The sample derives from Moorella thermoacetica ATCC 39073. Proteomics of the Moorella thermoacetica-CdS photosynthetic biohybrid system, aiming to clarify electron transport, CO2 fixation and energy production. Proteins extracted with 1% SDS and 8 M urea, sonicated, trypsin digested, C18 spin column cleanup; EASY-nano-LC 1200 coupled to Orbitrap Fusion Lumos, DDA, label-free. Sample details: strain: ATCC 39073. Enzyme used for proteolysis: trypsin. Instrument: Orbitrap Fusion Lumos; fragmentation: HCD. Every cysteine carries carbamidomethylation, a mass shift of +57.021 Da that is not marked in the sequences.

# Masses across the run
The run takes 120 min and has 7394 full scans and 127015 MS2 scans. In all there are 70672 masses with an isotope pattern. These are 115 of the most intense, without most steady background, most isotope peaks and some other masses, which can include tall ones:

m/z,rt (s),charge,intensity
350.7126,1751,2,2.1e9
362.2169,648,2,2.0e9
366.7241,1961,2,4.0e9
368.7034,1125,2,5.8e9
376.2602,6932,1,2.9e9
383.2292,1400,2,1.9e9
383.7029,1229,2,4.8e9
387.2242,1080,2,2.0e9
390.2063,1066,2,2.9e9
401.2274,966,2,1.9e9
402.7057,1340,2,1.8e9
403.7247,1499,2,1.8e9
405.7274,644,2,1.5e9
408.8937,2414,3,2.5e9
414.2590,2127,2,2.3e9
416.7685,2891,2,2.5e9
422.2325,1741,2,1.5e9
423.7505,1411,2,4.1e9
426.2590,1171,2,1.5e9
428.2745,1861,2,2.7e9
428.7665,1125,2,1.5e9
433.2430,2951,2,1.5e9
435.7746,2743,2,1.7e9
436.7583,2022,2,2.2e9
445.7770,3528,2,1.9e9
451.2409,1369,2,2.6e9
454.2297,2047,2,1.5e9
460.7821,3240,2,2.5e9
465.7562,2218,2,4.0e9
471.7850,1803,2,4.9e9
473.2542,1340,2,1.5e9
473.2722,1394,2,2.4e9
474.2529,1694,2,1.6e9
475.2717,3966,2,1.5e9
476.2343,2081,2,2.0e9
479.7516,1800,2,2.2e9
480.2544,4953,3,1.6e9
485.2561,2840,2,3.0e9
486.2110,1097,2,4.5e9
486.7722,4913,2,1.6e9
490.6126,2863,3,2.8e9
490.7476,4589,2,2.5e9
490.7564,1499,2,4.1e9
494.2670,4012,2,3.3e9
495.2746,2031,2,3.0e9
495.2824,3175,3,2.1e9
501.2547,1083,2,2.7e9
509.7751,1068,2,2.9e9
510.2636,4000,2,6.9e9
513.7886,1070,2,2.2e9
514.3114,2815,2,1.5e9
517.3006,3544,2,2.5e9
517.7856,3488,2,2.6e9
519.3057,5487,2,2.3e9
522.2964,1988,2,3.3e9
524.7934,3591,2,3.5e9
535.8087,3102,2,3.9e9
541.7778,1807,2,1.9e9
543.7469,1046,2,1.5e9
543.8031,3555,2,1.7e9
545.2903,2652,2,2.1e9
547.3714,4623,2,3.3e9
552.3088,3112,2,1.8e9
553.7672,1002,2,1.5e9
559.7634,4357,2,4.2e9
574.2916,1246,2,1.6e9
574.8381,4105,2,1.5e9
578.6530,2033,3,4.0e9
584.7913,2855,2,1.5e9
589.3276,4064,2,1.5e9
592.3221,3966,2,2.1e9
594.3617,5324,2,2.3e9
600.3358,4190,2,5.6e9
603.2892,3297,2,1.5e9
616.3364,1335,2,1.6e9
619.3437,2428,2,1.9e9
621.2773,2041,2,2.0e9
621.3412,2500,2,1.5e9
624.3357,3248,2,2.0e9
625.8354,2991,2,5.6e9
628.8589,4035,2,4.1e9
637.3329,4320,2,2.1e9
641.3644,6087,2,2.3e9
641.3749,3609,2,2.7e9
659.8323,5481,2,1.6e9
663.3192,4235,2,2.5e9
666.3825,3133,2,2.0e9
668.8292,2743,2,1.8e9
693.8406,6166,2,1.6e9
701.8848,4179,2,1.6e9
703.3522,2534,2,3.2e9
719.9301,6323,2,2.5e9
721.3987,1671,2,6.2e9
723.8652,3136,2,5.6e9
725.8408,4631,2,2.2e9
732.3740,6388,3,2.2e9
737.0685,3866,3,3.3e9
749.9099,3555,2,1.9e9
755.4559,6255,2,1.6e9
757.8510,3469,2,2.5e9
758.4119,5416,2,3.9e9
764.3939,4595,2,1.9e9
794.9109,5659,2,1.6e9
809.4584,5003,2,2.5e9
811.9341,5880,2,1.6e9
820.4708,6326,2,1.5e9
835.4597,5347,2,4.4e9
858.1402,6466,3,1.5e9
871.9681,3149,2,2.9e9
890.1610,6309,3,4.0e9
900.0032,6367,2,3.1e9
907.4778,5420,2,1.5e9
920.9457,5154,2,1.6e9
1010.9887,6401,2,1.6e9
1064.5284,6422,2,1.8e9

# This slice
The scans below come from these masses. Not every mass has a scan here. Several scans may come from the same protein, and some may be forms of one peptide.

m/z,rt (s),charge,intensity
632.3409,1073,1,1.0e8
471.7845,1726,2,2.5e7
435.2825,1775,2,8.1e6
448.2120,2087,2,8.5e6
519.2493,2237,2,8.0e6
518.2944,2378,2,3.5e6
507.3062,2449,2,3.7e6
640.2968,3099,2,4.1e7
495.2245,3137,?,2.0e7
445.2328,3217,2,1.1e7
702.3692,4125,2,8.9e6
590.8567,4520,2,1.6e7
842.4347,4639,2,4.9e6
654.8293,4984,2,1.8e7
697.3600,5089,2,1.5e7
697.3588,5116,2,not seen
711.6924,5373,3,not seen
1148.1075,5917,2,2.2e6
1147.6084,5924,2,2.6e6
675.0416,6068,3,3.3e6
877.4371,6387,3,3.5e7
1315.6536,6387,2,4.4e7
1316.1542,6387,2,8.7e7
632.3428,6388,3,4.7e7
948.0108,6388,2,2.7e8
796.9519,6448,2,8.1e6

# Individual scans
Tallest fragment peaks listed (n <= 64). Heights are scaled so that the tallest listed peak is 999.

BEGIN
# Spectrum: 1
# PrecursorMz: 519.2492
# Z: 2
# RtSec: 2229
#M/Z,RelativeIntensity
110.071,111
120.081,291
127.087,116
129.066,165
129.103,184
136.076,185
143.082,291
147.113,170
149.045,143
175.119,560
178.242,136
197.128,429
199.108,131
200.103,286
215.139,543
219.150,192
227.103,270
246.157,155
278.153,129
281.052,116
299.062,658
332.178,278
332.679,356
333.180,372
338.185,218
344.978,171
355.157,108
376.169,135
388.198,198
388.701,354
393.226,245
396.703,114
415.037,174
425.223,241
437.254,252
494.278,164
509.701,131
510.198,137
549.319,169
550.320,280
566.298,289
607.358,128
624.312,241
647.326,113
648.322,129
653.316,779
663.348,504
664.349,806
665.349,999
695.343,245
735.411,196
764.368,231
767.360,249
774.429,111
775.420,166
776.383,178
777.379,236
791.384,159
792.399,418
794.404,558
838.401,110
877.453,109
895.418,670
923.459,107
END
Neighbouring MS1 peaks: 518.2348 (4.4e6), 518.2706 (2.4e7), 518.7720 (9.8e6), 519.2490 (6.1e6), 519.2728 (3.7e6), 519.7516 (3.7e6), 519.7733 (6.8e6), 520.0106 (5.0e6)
Top candidate: AAGANPMFMK
Confidence in the match: high, 99%
Also possible: none
Protein: Chaperonin GroEL 2 (groEL2, Q2RGL8)
Explained peaks: 120.08 (Imm-F), 129.10 (y1-H2O), 143.08 (b2), 147.11 (y1), 200.10 (b3), 278.15 (y2), 425.22 (y3), 653.32 (y5), 767.36 (y6), 838.40 (y7), 895.42 (y8)

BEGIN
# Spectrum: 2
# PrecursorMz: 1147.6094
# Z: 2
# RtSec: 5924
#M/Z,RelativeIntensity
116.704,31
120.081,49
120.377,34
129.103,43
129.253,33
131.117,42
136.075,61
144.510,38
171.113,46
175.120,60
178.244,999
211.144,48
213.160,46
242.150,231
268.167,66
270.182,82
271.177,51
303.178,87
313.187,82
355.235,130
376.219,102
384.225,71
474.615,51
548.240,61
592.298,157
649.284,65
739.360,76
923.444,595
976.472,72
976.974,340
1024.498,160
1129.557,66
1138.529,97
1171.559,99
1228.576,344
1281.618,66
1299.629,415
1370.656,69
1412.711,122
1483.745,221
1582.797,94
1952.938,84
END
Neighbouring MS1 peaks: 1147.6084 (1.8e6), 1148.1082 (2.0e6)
Top candidate: LQLAANTVALAGFTPSFSETQK
Confidence in the match: high, 99%
Also possible: none
Protein: Selenocysteine-specific elongation factor (selB, Q46455)
Explained peaks: 120.08 (Imm-F), 129.10 (y1-H2O), 171.11 (internal VA), 242.15 (b2), 313.19 (internal QLA), 355.24 (b3), 376.22 (y3), 384.23 (internal QLAA), 548.24 (internal PSFSE), 592.30 (y5), 649.28 (internal PSFSET), 739.36 (y6), 923.44 (y8), 1024.50 (y9), 1171.56 (y10), 1228.58 (y11), 1281.62 (y12-H2O), 1299.63 (y12), 1412.71 (y13), 1483.75 (y14), 1582.80 (y15)

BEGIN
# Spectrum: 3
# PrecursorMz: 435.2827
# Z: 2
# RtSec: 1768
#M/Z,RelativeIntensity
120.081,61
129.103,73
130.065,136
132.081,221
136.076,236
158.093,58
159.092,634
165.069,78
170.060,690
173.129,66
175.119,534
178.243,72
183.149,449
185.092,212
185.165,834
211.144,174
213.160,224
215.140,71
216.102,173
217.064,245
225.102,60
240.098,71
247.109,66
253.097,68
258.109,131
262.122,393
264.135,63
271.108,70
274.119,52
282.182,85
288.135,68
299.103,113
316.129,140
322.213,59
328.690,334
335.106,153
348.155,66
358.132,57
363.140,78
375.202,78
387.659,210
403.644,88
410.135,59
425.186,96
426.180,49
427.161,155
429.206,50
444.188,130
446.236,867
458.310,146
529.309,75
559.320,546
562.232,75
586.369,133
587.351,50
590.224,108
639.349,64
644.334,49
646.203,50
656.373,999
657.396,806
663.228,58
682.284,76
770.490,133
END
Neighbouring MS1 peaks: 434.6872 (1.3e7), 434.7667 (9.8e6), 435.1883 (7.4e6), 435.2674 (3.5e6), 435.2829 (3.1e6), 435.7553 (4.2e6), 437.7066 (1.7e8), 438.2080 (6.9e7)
Top candidate: VLAQAIVR
Confidence in the match: fairly high, 85%
Also possible: none of these (very low, 15%)
Protein: Chaperonin GroEL 2 (groEL2, Q2RGL8)
Explained peaks: 158.09 (y1-NH3), 175.12 (y1), 185.17 (a2), 213.16 (b2), 458.31 (y4), 586.37 (y5), 770.49 (y7)

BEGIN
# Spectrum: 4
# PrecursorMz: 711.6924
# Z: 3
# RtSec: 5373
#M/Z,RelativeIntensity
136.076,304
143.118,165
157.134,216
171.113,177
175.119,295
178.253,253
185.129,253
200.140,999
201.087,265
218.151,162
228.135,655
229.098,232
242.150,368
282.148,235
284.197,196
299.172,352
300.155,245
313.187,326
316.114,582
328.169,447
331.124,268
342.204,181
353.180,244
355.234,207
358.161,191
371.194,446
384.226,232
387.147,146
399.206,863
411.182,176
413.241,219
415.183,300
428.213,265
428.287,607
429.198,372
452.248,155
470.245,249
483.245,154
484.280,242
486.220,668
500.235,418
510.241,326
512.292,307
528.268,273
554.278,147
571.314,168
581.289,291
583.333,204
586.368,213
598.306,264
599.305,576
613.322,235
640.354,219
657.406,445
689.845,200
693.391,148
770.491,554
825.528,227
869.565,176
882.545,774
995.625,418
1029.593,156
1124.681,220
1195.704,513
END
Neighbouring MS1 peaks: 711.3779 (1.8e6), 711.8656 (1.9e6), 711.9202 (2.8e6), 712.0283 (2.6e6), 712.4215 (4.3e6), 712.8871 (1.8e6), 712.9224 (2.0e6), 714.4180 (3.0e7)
Relative to scan 3, the neutral mass is about 1263.50 Da heavier. Recurring here: scan 3's y1, y5 and y7.
Top candidate: TNDVAGDGTTTACVLAQAIVR
Confidence in the match: fairly high, 90%
Also possible: none
Protein: Chaperonin GroEL 2 (groEL2, Q2RGL8)
Explained peaks: 175.12 (y1), 331.12 (b3), 586.37 (y5), 657.41 (y6), 693.39 (y13-H2O^2), 770.49 (y7), 869.57 (y8), 1029.59 (y9)
Likely co-fragmented peptide: NIAELGIGLNPLAK (2+, m/z 711.92): 218.15 (y2), 228.14 (b2), 299.17 (b3), 428.21 (b4), 428.29 (y4), 882.55 (y9), 995.63 (y10), 1195.70 (y12)

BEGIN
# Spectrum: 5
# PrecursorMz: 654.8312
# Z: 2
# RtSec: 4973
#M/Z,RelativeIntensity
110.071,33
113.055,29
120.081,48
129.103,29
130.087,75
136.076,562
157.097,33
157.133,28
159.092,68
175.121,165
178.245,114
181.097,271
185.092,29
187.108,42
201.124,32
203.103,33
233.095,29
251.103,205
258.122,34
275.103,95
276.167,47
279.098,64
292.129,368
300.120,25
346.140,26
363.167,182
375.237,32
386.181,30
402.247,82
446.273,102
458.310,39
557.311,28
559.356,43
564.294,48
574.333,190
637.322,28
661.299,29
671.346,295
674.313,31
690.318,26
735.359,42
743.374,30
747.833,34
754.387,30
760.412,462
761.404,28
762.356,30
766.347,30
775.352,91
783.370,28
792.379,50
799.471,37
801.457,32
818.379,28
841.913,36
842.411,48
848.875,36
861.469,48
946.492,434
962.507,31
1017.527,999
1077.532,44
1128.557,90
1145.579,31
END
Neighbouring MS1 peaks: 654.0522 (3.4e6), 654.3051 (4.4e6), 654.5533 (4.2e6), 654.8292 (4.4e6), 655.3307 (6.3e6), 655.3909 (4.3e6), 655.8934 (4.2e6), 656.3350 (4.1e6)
Top candidate: YQAWWQAVTR
Confidence in the match: high, 99%
Also possible: none
Protein: Selenocysteine-specific elongation factor (selB, Q46455)
Explained peaks: 136.08 (Imm-Y), 159.09 (Imm-W), 175.12 (y1), 201.12 (internal VT), 258.12 (internal AW), 275.10 (b2-NH3), 276.17 (y2), 292.13 (b2), 346.14 (b3-NH3), 363.17 (b3), 375.24 (y3), 386.18 (internal QAW), 446.27 (y4), 564.29 (y9-H2O^2), 574.33 (y5), 760.41 (y6), 946.49 (y7), 1017.53 (y8), 1128.56 (y9-NH3), 1145.58 (y9)

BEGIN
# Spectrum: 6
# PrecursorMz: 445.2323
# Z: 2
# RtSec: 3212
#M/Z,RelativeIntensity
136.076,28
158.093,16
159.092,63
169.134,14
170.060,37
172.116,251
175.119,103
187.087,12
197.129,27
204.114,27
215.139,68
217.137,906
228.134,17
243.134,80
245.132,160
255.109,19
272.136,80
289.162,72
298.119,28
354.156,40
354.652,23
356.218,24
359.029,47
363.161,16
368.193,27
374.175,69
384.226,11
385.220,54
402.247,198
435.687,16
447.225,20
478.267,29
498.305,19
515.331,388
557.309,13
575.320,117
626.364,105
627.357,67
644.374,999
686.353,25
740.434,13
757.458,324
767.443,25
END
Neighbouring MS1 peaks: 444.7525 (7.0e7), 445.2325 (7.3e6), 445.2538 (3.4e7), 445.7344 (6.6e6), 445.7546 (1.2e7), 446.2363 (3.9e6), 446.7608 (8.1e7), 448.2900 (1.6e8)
Top candidate: WQPPSFK
Confidence in the match: fairly high, 90%
Also possible: none
Protein: Selenocysteine-specific elongation factor (selB, Q46455)
Explained peaks: 159.09 (Imm-W), 298.12 (b2-NH3), 478.27 (y4), 557.31 (y5-H2O), 575.32 (y5), 686.35 (y6-NH3)
Likely co-fragmented peptide: MLEILNR (2+, m/z 444.75): 175.12 (y1), 245.13 (b2), 289.16 (y2), 374.18 (b3), 402.25 (y3), 515.33 (y4), 644.37 (y5), 757.46 (y6)

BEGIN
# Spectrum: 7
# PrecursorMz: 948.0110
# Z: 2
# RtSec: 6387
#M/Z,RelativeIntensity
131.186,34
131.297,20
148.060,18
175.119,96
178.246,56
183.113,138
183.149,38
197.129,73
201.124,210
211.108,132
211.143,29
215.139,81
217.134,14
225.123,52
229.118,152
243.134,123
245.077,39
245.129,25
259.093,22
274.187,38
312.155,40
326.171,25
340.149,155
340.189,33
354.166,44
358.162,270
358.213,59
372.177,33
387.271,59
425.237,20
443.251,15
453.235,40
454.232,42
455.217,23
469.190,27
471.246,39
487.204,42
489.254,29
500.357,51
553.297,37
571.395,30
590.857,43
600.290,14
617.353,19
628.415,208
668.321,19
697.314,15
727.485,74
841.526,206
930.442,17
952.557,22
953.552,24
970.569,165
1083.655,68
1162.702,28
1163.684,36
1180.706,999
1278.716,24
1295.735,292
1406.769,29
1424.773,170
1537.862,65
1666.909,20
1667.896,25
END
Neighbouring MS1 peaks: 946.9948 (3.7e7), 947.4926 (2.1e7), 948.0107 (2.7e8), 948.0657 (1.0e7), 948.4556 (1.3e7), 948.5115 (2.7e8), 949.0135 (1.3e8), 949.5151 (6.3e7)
Top candidate: EVELEDPLENVGALLVR
Confidence in the match: high, 99%
Also possible: none
Protein: Chaperonin GroEL 2 (groEL2, Q2RGL8)
Explained peaks: 175.12 (y1), 183.15 (internal PL-CO), 201.12 (a2), 211.11 (b2-H2O), 211.14 (internal PL), 215.14 (internal EL-CO), 225.12 (internal EL-H2O), 229.12 (b2), 243.13 (internal EL), 245.08 (internal ED), 274.19 (y2), 326.17 (internal DPL), 340.15 (b3-H2O), 340.19 (internal PLE), 354.17 (internal ELE-H2O), 358.16 (b3), 372.18 (internal ELE), 387.27 (y3), 443.25 (a4), 453.24 (b4-H2O), 454.23 (internal PLEN), 455.22 (internal LEDP), 471.25 (b4), 487.20 (internal ELED), 500.36 (y4), 553.30 (internal PLENV), 571.40 (y5), 590.86 (y11^2), 600.29 (b5), 628.42 (y6), 727.49 (y7), 841.53 (y8), 952.56 (y9-H2O), 953.55 (y9-NH3), 970.57 (y9), 1083.66 (y10), 1162.70 (y11-H2O), 1163.68 (y11-NH3), 1180.71 (y11), 1278.72 (y12-NH3), 1295.74 (y12), 1406.77 (y13-H2O), 1424.77 (y13), 1537.86 (y14), 1666.91 (y15)

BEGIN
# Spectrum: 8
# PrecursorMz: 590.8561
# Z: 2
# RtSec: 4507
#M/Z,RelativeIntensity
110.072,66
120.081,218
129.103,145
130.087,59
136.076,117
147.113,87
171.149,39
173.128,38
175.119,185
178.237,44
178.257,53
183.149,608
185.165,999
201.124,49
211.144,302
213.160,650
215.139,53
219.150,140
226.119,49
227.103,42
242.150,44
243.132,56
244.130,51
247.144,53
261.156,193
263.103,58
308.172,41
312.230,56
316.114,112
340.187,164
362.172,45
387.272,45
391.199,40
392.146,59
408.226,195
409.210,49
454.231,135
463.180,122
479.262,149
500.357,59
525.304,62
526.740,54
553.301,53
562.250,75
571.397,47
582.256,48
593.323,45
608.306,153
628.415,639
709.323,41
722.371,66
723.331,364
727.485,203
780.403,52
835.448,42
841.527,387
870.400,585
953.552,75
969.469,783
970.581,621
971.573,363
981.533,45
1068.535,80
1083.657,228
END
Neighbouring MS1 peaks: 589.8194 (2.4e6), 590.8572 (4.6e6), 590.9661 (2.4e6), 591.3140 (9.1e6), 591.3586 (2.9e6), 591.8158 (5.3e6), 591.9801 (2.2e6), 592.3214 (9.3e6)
Against scan 7, the neutral mass is about 714.31 Da lighter. Recurring here: scan 7's y1, y3, y4, y5, y6, y7, y8 and y10.
Top candidate: PLENVGALLVR
Confidence in the match: high, 99%
Also possible: none
Protein: Chaperonin GroEL 2 (groEL2, Q2RGL8)
Explained peaks: 175.12 (y1), 183.15 (a2), 211.14 (b2), 242.15 (internal GAL), 340.19 (b3), 387.27 (y3), 454.23 (b4), 500.36 (y4), 525.30 (a5), 553.30 (b5), 571.40 (y5), 628.42 (y6), 727.49 (y7), 841.53 (y8), 953.55 (y9-NH3), 1083.66 (y10)

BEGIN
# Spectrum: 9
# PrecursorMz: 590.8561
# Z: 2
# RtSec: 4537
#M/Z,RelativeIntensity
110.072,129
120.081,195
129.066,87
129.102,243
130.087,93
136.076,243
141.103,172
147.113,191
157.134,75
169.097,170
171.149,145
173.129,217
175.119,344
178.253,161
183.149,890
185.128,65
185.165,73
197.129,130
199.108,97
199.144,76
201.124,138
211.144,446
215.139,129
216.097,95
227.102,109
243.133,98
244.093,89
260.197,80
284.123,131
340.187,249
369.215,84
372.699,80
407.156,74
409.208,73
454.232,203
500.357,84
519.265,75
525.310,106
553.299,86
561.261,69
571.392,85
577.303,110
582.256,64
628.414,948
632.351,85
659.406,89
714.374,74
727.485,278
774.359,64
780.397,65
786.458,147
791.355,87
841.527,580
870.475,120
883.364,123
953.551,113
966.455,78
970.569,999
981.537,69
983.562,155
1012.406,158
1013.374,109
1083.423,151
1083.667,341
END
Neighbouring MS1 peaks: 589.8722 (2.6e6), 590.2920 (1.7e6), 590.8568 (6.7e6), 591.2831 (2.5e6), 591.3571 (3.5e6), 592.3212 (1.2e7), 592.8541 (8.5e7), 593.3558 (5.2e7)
Same precursor as scan 8 and at about the same time. Shared peaks include scan 8's b4, b5, y1, y4, y5, y6, y7 and y8.
Top candidate: PLENVGALLVR
Confidence in the match: high, 99%
Also possible: none
Protein: Chaperonin GroEL 2 (groEL2, Q2RGL8)
Explained peaks: 129.07 (internal GA), 157.13 (internal AL-CO), 175.12 (y1), 183.15 (a2), 185.13 (internal AL), 211.14 (b2), 215.14 (internal LE-CO), 216.10 (internal EN-CO), 243.13 (internal LE), 244.09 (internal EN), 340.19 (b3), 454.23 (b4), 500.36 (y4), 553.30 (b5), 571.39 (y5), 628.41 (y6), 727.49 (y7), 841.53 (y8), 953.55 (y9-NH3), 970.57 (y9)

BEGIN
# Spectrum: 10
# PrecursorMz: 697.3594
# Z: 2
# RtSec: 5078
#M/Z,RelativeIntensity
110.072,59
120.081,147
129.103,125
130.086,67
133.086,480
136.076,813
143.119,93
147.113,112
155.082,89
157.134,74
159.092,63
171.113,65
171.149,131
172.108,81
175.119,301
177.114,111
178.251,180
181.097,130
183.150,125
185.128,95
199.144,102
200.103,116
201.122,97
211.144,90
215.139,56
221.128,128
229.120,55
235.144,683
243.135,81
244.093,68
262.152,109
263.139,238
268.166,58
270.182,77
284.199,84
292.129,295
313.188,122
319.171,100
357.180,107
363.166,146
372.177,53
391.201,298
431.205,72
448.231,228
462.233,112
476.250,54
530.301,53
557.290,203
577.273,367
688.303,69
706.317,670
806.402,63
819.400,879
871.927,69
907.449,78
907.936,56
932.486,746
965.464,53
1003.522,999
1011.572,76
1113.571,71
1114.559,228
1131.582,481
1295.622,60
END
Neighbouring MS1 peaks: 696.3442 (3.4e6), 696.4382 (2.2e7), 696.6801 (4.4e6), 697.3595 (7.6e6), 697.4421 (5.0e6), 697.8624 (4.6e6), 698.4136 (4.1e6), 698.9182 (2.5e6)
Top candidate: VYQALLEEWSR
Confidence in the match: high, 99%
Also possible: none
Protein: Selenocysteine-specific elongation factor (selB, Q46455)
Explained peaks: 136.08 (Imm-Y), 157.13 (internal AL-CO), 159.09 (Imm-W), 172.11 (internal QA-CO), 175.12 (y1), 185.13 (internal AL), 200.10 (internal QA), 215.14 (internal LE-CO), 235.14 (a2), 243.14 (internal LE), 262.15 (y2), 263.14 (b2), 292.13 (internal YQ), 313.19 (internal QAL), 363.17 (internal YQA), 372.18 (internal LEE), 391.20 (b3), 431.21 (y3-NH3), 448.23 (y3), 462.23 (b4), 476.25 (internal YQAL), 557.29 (y9-H2O^2), 577.27 (y4), 688.30 (y5-H2O), 706.32 (y5), 819.40 (y6), 932.49 (y7), 1003.52 (y8), 1113.57 (y9-H2O), 1114.56 (b9-H2O), 1131.58 (y9)

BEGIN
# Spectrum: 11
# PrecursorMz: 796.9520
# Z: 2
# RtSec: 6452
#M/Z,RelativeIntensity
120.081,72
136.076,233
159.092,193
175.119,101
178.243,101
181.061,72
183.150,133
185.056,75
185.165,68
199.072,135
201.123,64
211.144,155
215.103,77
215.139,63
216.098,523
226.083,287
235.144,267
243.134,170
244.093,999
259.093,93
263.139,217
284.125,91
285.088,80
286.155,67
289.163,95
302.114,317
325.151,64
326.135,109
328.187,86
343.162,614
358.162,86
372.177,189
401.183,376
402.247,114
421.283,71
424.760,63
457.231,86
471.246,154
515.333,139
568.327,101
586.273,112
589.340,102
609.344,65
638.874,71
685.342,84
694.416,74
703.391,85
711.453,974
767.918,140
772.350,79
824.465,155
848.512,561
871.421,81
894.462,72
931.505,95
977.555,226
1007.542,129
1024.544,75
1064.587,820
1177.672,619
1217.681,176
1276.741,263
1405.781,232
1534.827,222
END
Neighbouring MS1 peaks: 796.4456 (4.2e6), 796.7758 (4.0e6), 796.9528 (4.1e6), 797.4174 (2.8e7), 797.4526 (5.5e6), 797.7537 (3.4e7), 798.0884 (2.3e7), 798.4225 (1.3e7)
Top candidate: YVLPLLEYLDQVK
Confidence in the match: fairly high, 90%
Also possible: none
Protein: Selenocysteine-specific elongation factor (selB, Q46455)
Explained peaks: 136.08 (Imm-Y), 235.14 (a2), 263.14 (b2), 609.34 (y10^2), 894.46 (y7), 1007.54 (y8), 1217.68 (y10)
Likely co-fragmented peptide: NEVWDVLEEVISEHPVLLNR (3+, m/z 797.42): 175.12 (y1), 244.09 (b2), 289.16 (y2), 343.16 (b3), 402.25 (y3), 515.33 (y4), 711.45 (y6), 848.51 (y7), 977.56 (y8), 1064.59 (y9), 1177.67 (y10), 1276.74 (y11), 1405.78 (y12), 1534.83 (y13)

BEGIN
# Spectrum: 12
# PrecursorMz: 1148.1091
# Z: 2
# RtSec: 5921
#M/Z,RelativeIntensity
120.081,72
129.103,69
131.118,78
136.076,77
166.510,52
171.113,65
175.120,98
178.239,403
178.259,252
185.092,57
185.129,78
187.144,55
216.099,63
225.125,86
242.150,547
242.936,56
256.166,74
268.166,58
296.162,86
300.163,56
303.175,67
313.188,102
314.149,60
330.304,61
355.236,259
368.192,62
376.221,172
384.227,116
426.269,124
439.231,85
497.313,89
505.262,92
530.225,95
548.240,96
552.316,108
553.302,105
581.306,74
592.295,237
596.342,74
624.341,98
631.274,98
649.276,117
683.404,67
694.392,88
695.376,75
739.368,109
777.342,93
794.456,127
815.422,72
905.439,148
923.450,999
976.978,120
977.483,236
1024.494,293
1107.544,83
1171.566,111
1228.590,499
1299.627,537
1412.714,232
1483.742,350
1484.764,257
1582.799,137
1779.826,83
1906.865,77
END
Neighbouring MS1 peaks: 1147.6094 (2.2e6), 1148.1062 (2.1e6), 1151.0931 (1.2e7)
Top candidate: LQLAANTVALAGFTPSFSETQK at M+1
Confidence in the match: high, 99%
Also possible: none
Protein: Selenocysteine-specific elongation factor (selB, Q46455)
Explained peaks: 120.08 (Imm-F), 129.10 (y1-H2O), 171.11 (internal VA), 185.09 (internal PS), 185.13 (internal LA), 216.10 (internal NT), 225.13 (b2-NH3), 242.15 (b2), 256.17 (internal LAA), 313.19 (internal QLA), 355.24 (b3), 376.22 (y3), 384.23 (internal QLAA), 426.27 (b4), 497.31 (b5), 505.26 (y4), 548.24 (internal PSFSE), 592.30 (y5), 694.39 (b7-H2O), 695.38 (b7-NH3), 739.37 (y6), 794.46 (b8-NH3), 905.44 (y8-H2O), 923.45 (y8), 1024.49 (y9), 1171.57 (y10), 1228.59 (y11), 1299.63 (y12), 1412.71 (y13), 1483.74 (y14), 1582.80 (y15)

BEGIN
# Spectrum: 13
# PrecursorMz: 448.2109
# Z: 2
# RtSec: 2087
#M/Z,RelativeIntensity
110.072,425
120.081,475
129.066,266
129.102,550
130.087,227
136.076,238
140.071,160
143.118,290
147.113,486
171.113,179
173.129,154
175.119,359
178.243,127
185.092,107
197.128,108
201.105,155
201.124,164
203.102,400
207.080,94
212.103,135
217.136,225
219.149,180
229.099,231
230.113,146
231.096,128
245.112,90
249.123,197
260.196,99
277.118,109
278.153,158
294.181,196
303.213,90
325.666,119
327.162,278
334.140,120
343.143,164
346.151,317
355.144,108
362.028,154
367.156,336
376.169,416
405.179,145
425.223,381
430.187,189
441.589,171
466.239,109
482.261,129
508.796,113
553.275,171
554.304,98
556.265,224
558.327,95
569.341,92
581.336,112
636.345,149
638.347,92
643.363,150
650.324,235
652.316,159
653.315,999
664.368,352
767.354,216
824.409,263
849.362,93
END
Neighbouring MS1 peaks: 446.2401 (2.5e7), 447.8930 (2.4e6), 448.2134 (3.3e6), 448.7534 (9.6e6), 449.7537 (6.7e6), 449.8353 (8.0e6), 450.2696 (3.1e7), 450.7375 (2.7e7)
Against scan 1, the neutral mass is about 142.08 Da lighter. Shared peaks include scan 1's y1, y2, y3, y5 and y6.
Top candidate: GANPMFMK
Confidence in the match: high, 99%
Also possible: none
Protein: Chaperonin GroEL 2 (groEL2, Q2RGL8)
Explained peaks: 120.08 (Imm-F), 129.07 (b2), 129.10 (y1-H2O), 130.09 (y1-NH3), 147.11 (y1), 278.15 (y2), 327.16 (y5^2), 343.14 (internal NPM), 376.17 (internal PMF), 425.22 (y3), 556.27 (y4), 653.32 (y5), 767.35 (y6)

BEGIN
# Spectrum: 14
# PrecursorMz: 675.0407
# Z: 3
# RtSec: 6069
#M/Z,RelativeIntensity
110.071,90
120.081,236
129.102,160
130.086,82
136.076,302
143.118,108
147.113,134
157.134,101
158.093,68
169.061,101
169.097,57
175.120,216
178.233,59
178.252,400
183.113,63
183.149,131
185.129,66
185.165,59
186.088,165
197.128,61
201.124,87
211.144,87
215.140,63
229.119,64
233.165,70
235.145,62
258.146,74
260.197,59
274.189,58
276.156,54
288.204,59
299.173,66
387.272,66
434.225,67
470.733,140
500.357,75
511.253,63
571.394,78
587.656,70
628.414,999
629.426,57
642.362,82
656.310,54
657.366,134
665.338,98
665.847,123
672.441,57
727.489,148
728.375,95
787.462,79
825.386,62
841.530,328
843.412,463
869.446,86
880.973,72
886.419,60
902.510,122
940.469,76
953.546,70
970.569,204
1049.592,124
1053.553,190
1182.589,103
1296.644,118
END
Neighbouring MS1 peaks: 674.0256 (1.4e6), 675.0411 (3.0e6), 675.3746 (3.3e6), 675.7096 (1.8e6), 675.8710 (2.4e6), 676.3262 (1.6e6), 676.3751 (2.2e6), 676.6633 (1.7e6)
Against scan 7, the neutral mass is about 128.09 Da heavier. Shared peaks include scan 7's y2, y3, y4, y5, y6, y7, y8 and y9. Moved by the same mass: scan 7's b5 to 728.38 (b6 here).
Top candidate: KEVELEDPLENVGALLVR
Confidence in the match: high, 99%
Also possible: none
Protein: Chaperonin GroEL 2 (groEL2, Q2RGL8)
Explained peaks: 157.13 (internal AL-CO), 158.09 (y1-NH3), 175.12 (y1), 183.15 (internal PL-CO), 185.13 (internal AL), 201.12 (internal EV-CO), 211.14 (internal PL), 229.12 (internal EV), 258.15 (b2), 274.19 (y2), 387.27 (y3), 470.73 (b8^2), 500.36 (y4), 571.39 (y5), 628.41 (y6), 727.49 (y7), 728.38 (b6), 841.53 (y8), 843.41 (b7), 940.47 (b8), 953.55 (y9-NH3), 970.57 (y9), 1053.55 (b9), 1182.59 (b10), 1296.64 (b11)

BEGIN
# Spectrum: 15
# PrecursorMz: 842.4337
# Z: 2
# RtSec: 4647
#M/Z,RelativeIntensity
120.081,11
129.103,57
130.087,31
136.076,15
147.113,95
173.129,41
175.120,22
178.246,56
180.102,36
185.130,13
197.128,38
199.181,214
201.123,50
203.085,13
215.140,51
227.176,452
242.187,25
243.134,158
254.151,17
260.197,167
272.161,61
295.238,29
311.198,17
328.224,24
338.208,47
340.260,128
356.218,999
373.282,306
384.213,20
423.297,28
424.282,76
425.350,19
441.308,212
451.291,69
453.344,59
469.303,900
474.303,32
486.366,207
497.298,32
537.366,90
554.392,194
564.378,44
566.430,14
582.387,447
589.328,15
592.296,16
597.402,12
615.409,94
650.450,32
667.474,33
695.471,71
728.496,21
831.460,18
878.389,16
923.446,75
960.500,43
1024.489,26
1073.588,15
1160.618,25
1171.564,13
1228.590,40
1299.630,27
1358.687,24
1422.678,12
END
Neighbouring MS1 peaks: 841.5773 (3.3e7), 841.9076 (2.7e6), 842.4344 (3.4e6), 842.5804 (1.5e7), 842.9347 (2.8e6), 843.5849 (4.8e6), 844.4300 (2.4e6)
Against scan 2, this peptide measures about 610.35 Da lighter. Shared peaks include that scan's y5, y8, y9, y10, y11 and y12.
Top candidate: TVALAGFTPSFSETQK
Confidence in the match: fairly high, 90%
Also possible: none
Protein: Selenocysteine-specific elongation factor (selB, Q46455)
Explained peaks: 120.08 (Imm-F), 129.10 (y1-H2O), 130.09 (y1-NH3), 147.11 (y1), 173.13 (a2), 201.12 (b2), 254.15 (b3-H2O), 272.16 (b3), 592.30 (y5), 923.45 (y8), 1024.49 (y9), 1171.56 (y10), 1228.59 (y11), 1299.63 (y12)

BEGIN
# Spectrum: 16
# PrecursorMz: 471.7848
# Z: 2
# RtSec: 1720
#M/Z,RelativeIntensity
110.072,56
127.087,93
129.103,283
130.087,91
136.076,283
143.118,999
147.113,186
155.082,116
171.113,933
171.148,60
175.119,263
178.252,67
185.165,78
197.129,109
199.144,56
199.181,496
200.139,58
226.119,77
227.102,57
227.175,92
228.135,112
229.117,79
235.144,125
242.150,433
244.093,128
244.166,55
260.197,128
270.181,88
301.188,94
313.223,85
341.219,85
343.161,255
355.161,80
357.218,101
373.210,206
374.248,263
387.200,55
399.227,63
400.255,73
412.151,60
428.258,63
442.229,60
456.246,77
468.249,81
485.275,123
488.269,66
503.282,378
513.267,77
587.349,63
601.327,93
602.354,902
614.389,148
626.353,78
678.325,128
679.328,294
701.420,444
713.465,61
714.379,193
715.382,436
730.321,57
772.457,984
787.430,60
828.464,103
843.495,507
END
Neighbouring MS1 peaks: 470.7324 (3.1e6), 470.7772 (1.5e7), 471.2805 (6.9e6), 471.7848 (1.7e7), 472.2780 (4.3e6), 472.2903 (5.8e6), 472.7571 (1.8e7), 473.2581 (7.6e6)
Top candidate: VAAVVENLK
Confidence in the match: high, 99%
Also possible: none
Protein: Chaperonin GroEL 2 (groEL2, Q2RGL8)
Explained peaks: 129.10 (y1-H2O), 130.09 (y1-NH3), 143.12 (a2), 147.11 (y1), 171.11 (b2), 171.15 (internal VV-CO), 199.14 (internal VV), 200.14 (internal NL-CO), 228.14 (internal NL), 229.12 (internal VE), 242.15 (b3), 244.09 (internal EN), 260.20 (y2), 270.18 (internal AVV), 313.22 (a4), 341.22 (b4), 343.16 (internal VEN), 399.23 (internal AVVE), 442.23 (internal VVEN), 456.25 (internal VENL), 485.28 (y4-H2O), 503.28 (y4), 602.35 (y5), 701.42 (y6), 772.46 (y7), 843.50 (y8)

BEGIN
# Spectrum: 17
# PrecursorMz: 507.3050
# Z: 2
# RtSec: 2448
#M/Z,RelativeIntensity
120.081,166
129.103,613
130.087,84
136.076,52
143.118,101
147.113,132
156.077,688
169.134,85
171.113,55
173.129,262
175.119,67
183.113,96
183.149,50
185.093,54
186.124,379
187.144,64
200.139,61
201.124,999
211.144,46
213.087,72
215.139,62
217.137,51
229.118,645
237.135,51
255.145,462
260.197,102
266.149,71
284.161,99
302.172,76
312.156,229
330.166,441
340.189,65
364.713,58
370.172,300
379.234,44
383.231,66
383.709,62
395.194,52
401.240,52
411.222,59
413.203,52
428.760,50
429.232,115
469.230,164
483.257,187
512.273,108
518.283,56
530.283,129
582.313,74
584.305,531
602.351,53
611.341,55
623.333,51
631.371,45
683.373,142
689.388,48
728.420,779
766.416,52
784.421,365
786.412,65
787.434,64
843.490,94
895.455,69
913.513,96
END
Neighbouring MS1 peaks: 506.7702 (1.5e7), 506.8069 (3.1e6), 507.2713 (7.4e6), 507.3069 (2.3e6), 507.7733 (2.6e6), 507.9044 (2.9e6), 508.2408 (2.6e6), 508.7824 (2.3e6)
Compared with scan 16, the neutral mass is about 71.04 Da heavier. Shared peaks include scan 16's y1, y2, y5 and y8.
Top candidate: AVAAVVENLK
Confidence in the match: fairly high, 90%
Also possible: none
Protein: Chaperonin GroEL 2 (groEL2, Q2RGL8)
Explained peaks: 129.10 (y1-H2O), 130.09 (y1-NH3), 143.12 (a2), 147.11 (y1), 171.11 (b2), 260.20 (y2), 602.35 (y5), 843.49 (y8)

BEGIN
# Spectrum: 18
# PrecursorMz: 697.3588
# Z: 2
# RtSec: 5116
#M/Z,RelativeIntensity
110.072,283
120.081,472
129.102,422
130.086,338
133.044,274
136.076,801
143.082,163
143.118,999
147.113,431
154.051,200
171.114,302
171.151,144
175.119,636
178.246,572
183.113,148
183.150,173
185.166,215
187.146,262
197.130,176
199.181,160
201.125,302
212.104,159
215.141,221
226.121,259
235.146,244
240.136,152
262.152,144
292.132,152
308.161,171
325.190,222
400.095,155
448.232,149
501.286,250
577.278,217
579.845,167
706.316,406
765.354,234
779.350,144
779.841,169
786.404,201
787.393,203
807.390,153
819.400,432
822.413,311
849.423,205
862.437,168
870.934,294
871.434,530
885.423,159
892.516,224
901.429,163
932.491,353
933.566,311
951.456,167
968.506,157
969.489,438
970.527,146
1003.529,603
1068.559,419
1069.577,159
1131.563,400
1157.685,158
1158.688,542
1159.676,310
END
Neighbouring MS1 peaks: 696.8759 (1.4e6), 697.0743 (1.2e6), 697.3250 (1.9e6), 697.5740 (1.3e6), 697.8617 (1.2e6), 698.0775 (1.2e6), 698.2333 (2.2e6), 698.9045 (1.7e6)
The same precursor as scan 10. Shared peaks include that scan's y2, y3, y4, y5, y6, y7, y8 and y9.
Top candidate: VYQALLEEWSR
Confidence in the match: high, 99%
Also possible: none
Protein: Selenocysteine-specific elongation factor (selB, Q46455)
Explained peaks: 136.08 (Imm-Y), 175.12 (y1), 235.15 (a2), 262.15 (y2), 448.23 (y3), 577.28 (y4), 706.32 (y5), 819.40 (y6), 932.49 (y7), 1003.53 (y8), 1131.56 (y9)

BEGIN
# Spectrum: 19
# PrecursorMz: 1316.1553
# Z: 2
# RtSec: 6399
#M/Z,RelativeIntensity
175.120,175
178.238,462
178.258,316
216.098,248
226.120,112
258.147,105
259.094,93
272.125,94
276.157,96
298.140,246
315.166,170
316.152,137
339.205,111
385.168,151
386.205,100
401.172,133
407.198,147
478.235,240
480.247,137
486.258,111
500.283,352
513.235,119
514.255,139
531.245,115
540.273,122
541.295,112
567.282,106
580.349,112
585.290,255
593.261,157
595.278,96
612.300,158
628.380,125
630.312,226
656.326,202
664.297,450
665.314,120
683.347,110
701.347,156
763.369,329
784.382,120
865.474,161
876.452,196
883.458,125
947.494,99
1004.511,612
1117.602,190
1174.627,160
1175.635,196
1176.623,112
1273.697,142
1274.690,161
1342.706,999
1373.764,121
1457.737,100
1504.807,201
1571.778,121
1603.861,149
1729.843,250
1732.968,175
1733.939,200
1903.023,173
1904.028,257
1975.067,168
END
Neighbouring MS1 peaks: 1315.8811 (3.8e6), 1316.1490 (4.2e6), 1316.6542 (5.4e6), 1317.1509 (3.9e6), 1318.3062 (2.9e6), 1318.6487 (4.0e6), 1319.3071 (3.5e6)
Top candidate: DSISQVASISANDPQIGALVADAMEK at M+1
Confidence in the match: high, 99%
Also possible: none
Protein: Chaperonin GroEL 2 (groEL2, Q2RGL8)
Explained peaks: 216.10 (internal SQ), 226.12 (internal PQ), 258.15 (y2-H2O), 276.16 (y2), 298.14 (b3-H2O), 315.17 (internal SQV), 316.15 (b3), 339.21 (internal PQI), 385.17 (b4-H2O), 386.21 (internal SQVA), 407.20 (y3), 478.24 (y4), 513.24 (b5-H2O), 531.25 (b5), 580.35 (internal PQIGAL), 593.26 (y5), 612.30 (b6-H2O), 630.31 (b6), 664.30 (y6), 683.35 (b7-H2O), 701.35 (b7), 763.37 (y7), 876.45 (y8), 883.46 (b9-H2O), 947.49 (y9), 1004.51 (y10), 1117.60 (y11), 1342.71 (y13), 1457.74 (y14), 1571.78 (y15), 1729.84 (y17)

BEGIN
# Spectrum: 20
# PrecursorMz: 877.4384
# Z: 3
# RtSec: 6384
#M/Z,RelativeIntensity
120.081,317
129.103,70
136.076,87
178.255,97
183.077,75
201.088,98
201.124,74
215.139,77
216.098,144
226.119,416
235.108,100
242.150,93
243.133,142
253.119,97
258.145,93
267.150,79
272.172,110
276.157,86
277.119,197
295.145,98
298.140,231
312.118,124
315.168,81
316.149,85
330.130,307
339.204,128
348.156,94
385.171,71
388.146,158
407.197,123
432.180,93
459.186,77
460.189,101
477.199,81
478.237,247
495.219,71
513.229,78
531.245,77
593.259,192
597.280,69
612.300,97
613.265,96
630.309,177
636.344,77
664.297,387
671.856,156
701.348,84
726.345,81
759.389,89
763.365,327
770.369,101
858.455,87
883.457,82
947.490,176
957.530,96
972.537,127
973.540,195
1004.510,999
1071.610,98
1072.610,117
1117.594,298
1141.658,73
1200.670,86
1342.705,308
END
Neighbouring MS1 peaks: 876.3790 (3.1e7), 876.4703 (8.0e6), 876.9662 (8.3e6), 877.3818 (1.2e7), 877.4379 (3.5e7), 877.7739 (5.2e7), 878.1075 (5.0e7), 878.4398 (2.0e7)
Top candidate: DSISQVASISANDPQIGALVADAMEK
Confidence in the match: high, 99%
Also possible: none
Protein: Chaperonin GroEL 2 (groEL2, Q2RGL8)
Explained peaks: 129.10 (y1-H2O), 201.12 (internal SI), 216.10 (internal SQ), 226.12 (internal PQ), 242.15 (internal QI), 258.15 (y2-H2O), 276.16 (y2), 298.14 (b3-H2O), 315.17 (internal SQV), 316.15 (b3), 339.20 (internal PQI), 385.17 (b4-H2O), 388.15 (internal SAND), 407.20 (y3), 478.24 (y4), 513.23 (b5-H2O), 531.25 (b5), 593.26 (y5), 612.30 (b6-H2O), 630.31 (b6), 664.30 (y6), 671.86 (y13^2), 701.35 (b7), 763.37 (y7), 770.37 (b8-H2O), 883.46 (b9-H2O), 947.49 (y9), 1004.51 (y10), 1117.59 (y11), 1342.71 (y13)

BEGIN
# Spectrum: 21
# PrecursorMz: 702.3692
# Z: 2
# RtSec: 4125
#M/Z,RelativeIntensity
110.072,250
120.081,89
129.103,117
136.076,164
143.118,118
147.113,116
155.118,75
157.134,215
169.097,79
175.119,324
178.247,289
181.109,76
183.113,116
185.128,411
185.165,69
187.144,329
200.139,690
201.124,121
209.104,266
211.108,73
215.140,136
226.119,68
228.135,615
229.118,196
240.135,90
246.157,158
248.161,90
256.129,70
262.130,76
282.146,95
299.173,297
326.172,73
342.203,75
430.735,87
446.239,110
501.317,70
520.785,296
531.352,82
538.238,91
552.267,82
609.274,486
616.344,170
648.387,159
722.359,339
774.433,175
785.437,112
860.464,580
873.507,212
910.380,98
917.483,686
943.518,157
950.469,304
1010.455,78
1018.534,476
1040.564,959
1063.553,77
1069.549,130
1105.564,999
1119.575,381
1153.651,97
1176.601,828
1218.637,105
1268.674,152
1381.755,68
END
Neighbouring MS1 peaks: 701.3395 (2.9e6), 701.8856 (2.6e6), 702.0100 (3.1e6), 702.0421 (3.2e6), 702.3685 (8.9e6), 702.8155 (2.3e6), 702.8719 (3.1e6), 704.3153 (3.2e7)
Top candidate: NLASTGPFGLAEAR
Confidence in the match: high, 99%
Also possible: none
Protein: Selenocysteine-specific elongation factor (selB, Q46455)
Explained peaks: 120.08 (Imm-F), 157.13 (internal LA-CO), 175.12 (y1), 185.13 (internal LA), 200.14 (a2), 211.11 (b2-NH3), 228.14 (b2), 246.16 (y2), 256.13 (internal TGP), 282.15 (b3-NH3), 299.17 (b3), 430.74 (y8^2), 446.24 (y4), 616.34 (y6), 860.46 (y8), 917.48 (y9), 1018.53 (y10), 1105.56 (y11), 1176.60 (y12)
Likely co-fragmented peptide: HAANSGAIIDLPGTHFNLVR (3+, m/z 701.71): 209.10 (b2), 501.32 (y4), 538.24 (b6), 609.27 (b7), 648.39 (y5), 722.36 (b8), 943.52 (y8), 950.47 (b10), 1040.56 (y9), 1063.55 (b11), 1153.65 (y10), 1268.67 (y11), 1381.76 (y12)

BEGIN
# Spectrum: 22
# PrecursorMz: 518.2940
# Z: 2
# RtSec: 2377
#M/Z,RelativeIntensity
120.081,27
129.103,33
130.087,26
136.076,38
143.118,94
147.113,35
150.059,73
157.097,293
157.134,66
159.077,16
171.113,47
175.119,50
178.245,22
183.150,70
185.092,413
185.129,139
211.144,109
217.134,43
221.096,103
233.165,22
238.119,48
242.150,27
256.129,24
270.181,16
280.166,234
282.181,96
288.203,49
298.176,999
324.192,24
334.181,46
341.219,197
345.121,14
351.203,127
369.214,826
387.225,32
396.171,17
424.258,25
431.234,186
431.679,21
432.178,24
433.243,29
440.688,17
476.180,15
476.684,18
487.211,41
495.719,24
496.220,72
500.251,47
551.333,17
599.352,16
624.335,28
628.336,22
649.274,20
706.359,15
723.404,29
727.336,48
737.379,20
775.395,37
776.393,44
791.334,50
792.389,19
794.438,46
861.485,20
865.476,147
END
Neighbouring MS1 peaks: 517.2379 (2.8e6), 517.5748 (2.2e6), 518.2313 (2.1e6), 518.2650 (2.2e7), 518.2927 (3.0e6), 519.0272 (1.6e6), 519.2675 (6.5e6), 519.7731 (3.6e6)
Top candidate: AVAAVVENLK with a sodium ion in place of a proton (+21.982 Da); the site is not settled
Confidence in the match: low, 40%
Also possible: none of these (low, 60%)
Protein: Chaperonin GroEL 2 (groEL2, Q2RGL8), if the peptide is right
Explained peaks: 129.10 (y1-H2O), 130.09 (y1-NH3), 143.12 (a2), 147.11 (y1), 171.11 (b2), 242.15 (b3), 433.24 (y8^2), 624.34 (y5), 723.40 (y6), 776.39 (b8), 794.44 (y7), 865.48 (y8)

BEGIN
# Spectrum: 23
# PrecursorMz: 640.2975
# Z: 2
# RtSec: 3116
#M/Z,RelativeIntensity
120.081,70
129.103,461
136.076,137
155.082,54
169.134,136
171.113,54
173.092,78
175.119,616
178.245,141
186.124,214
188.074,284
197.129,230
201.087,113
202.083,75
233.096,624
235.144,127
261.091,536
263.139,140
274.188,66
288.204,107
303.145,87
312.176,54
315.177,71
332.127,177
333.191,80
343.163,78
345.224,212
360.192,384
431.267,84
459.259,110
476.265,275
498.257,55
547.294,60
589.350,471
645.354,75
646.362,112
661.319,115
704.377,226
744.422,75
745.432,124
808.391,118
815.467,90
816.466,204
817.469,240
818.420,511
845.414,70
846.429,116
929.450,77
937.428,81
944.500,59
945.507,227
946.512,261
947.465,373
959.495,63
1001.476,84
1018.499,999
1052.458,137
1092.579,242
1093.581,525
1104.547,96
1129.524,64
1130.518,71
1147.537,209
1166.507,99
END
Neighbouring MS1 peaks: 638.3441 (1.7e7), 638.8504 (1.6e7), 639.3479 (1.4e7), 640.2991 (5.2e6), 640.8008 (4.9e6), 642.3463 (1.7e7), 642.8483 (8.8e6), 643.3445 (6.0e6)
Top candidate: INDEFYWHR
Confidence in the match: fairly high, 90%
Also possible: none
Protein: Selenocysteine-specific elongation factor (selB, Q46455)
Explained peaks: 120.08 (Imm-F), 136.08 (Imm-Y), 175.12 (y1), 312.18 (y2), 343.16 (b3), 498.26 (y3), 661.32 (y4), 808.39 (y5), 937.43 (y6), 1052.46 (y7), 1166.51 (y8)
Likely co-fragmented peptide: MEAENDLMAVR (2+, m/z 639.80): 261.09 (b2), 274.19 (y2), 332.13 (b3), 345.22 (y3), 476.27 (y4), 589.35 (y5), 704.38 (y6), 818.42 (y7), 947.47 (y8), 1018.50 (y9), 1147.54 (y10)

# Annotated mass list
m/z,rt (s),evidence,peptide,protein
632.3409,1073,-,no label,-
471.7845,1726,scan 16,VAAVVENLK,groEL2
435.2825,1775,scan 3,VLAQAIVR,groEL2
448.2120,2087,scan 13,GANPMFMK,groEL2
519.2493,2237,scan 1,AAGANPMFMK,groEL2
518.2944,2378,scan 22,AVAAVVENLK with a sodium ion in place of a proton (+21.982 Da); the site is not settled (only a guess),"groEL2, if the peptide is right"
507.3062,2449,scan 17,AVAAVVENLK,groEL2
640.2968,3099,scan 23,INDEFYWHR,selB
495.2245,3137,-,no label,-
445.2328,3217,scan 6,WQPPSFK,selB
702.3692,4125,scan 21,NLASTGPFGLAEAR,selB
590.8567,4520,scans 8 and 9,PLENVGALLVR,groEL2
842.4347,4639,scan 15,TVALAGFTPSFSETQK,selB
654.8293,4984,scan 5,YQAWWQAVTR,selB
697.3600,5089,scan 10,VYQALLEEWSR,selB
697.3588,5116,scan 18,VYQALLEEWSR,selB
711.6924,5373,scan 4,TNDVAGDGTTTACVLAQAIVR,groEL2
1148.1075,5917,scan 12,LQLAANTVALAGFTPSFSETQK at M+1,selB
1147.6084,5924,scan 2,LQLAANTVALAGFTPSFSETQK,selB
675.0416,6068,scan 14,KEVELEDPLENVGALLVR,groEL2
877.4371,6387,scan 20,DSISQVASISANDPQIGALVADAMEK,groEL2
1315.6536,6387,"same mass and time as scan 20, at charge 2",DSISQVASISANDPQIGALVADAMEK,groEL2
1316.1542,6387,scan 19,DSISQVASISANDPQIGALVADAMEK at M+1,groEL2
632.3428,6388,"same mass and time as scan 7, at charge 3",EVELEDPLENVGALLVR,groEL2
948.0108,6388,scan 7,EVELEDPLENVGALLVR,groEL2
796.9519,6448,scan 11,YVLPLLEYLDQVK,selB

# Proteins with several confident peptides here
- Scans 1, 3, 4, 7, 8, 9, 13, 14, 16, 17, 19 and 20: 10 peptides of Chaperonin GroEL 2 (groEL2, Q2RGL8). These scans cover residues 57-74, 80-100, 107-116, 122-131 and 141-166 of its 536 residues. Scan 22 may belong here too.
- Scans 2, 5, 6, 10, 11, 12, 15, 18, 21 and 23: 8 peptides of Selenocysteine-specific elongation factor (selB, Q46455). These scans cover residues 440-449, 481-491, 495-516, 531-537, 566-574, 586-599 and 608-620 of its 634 residues.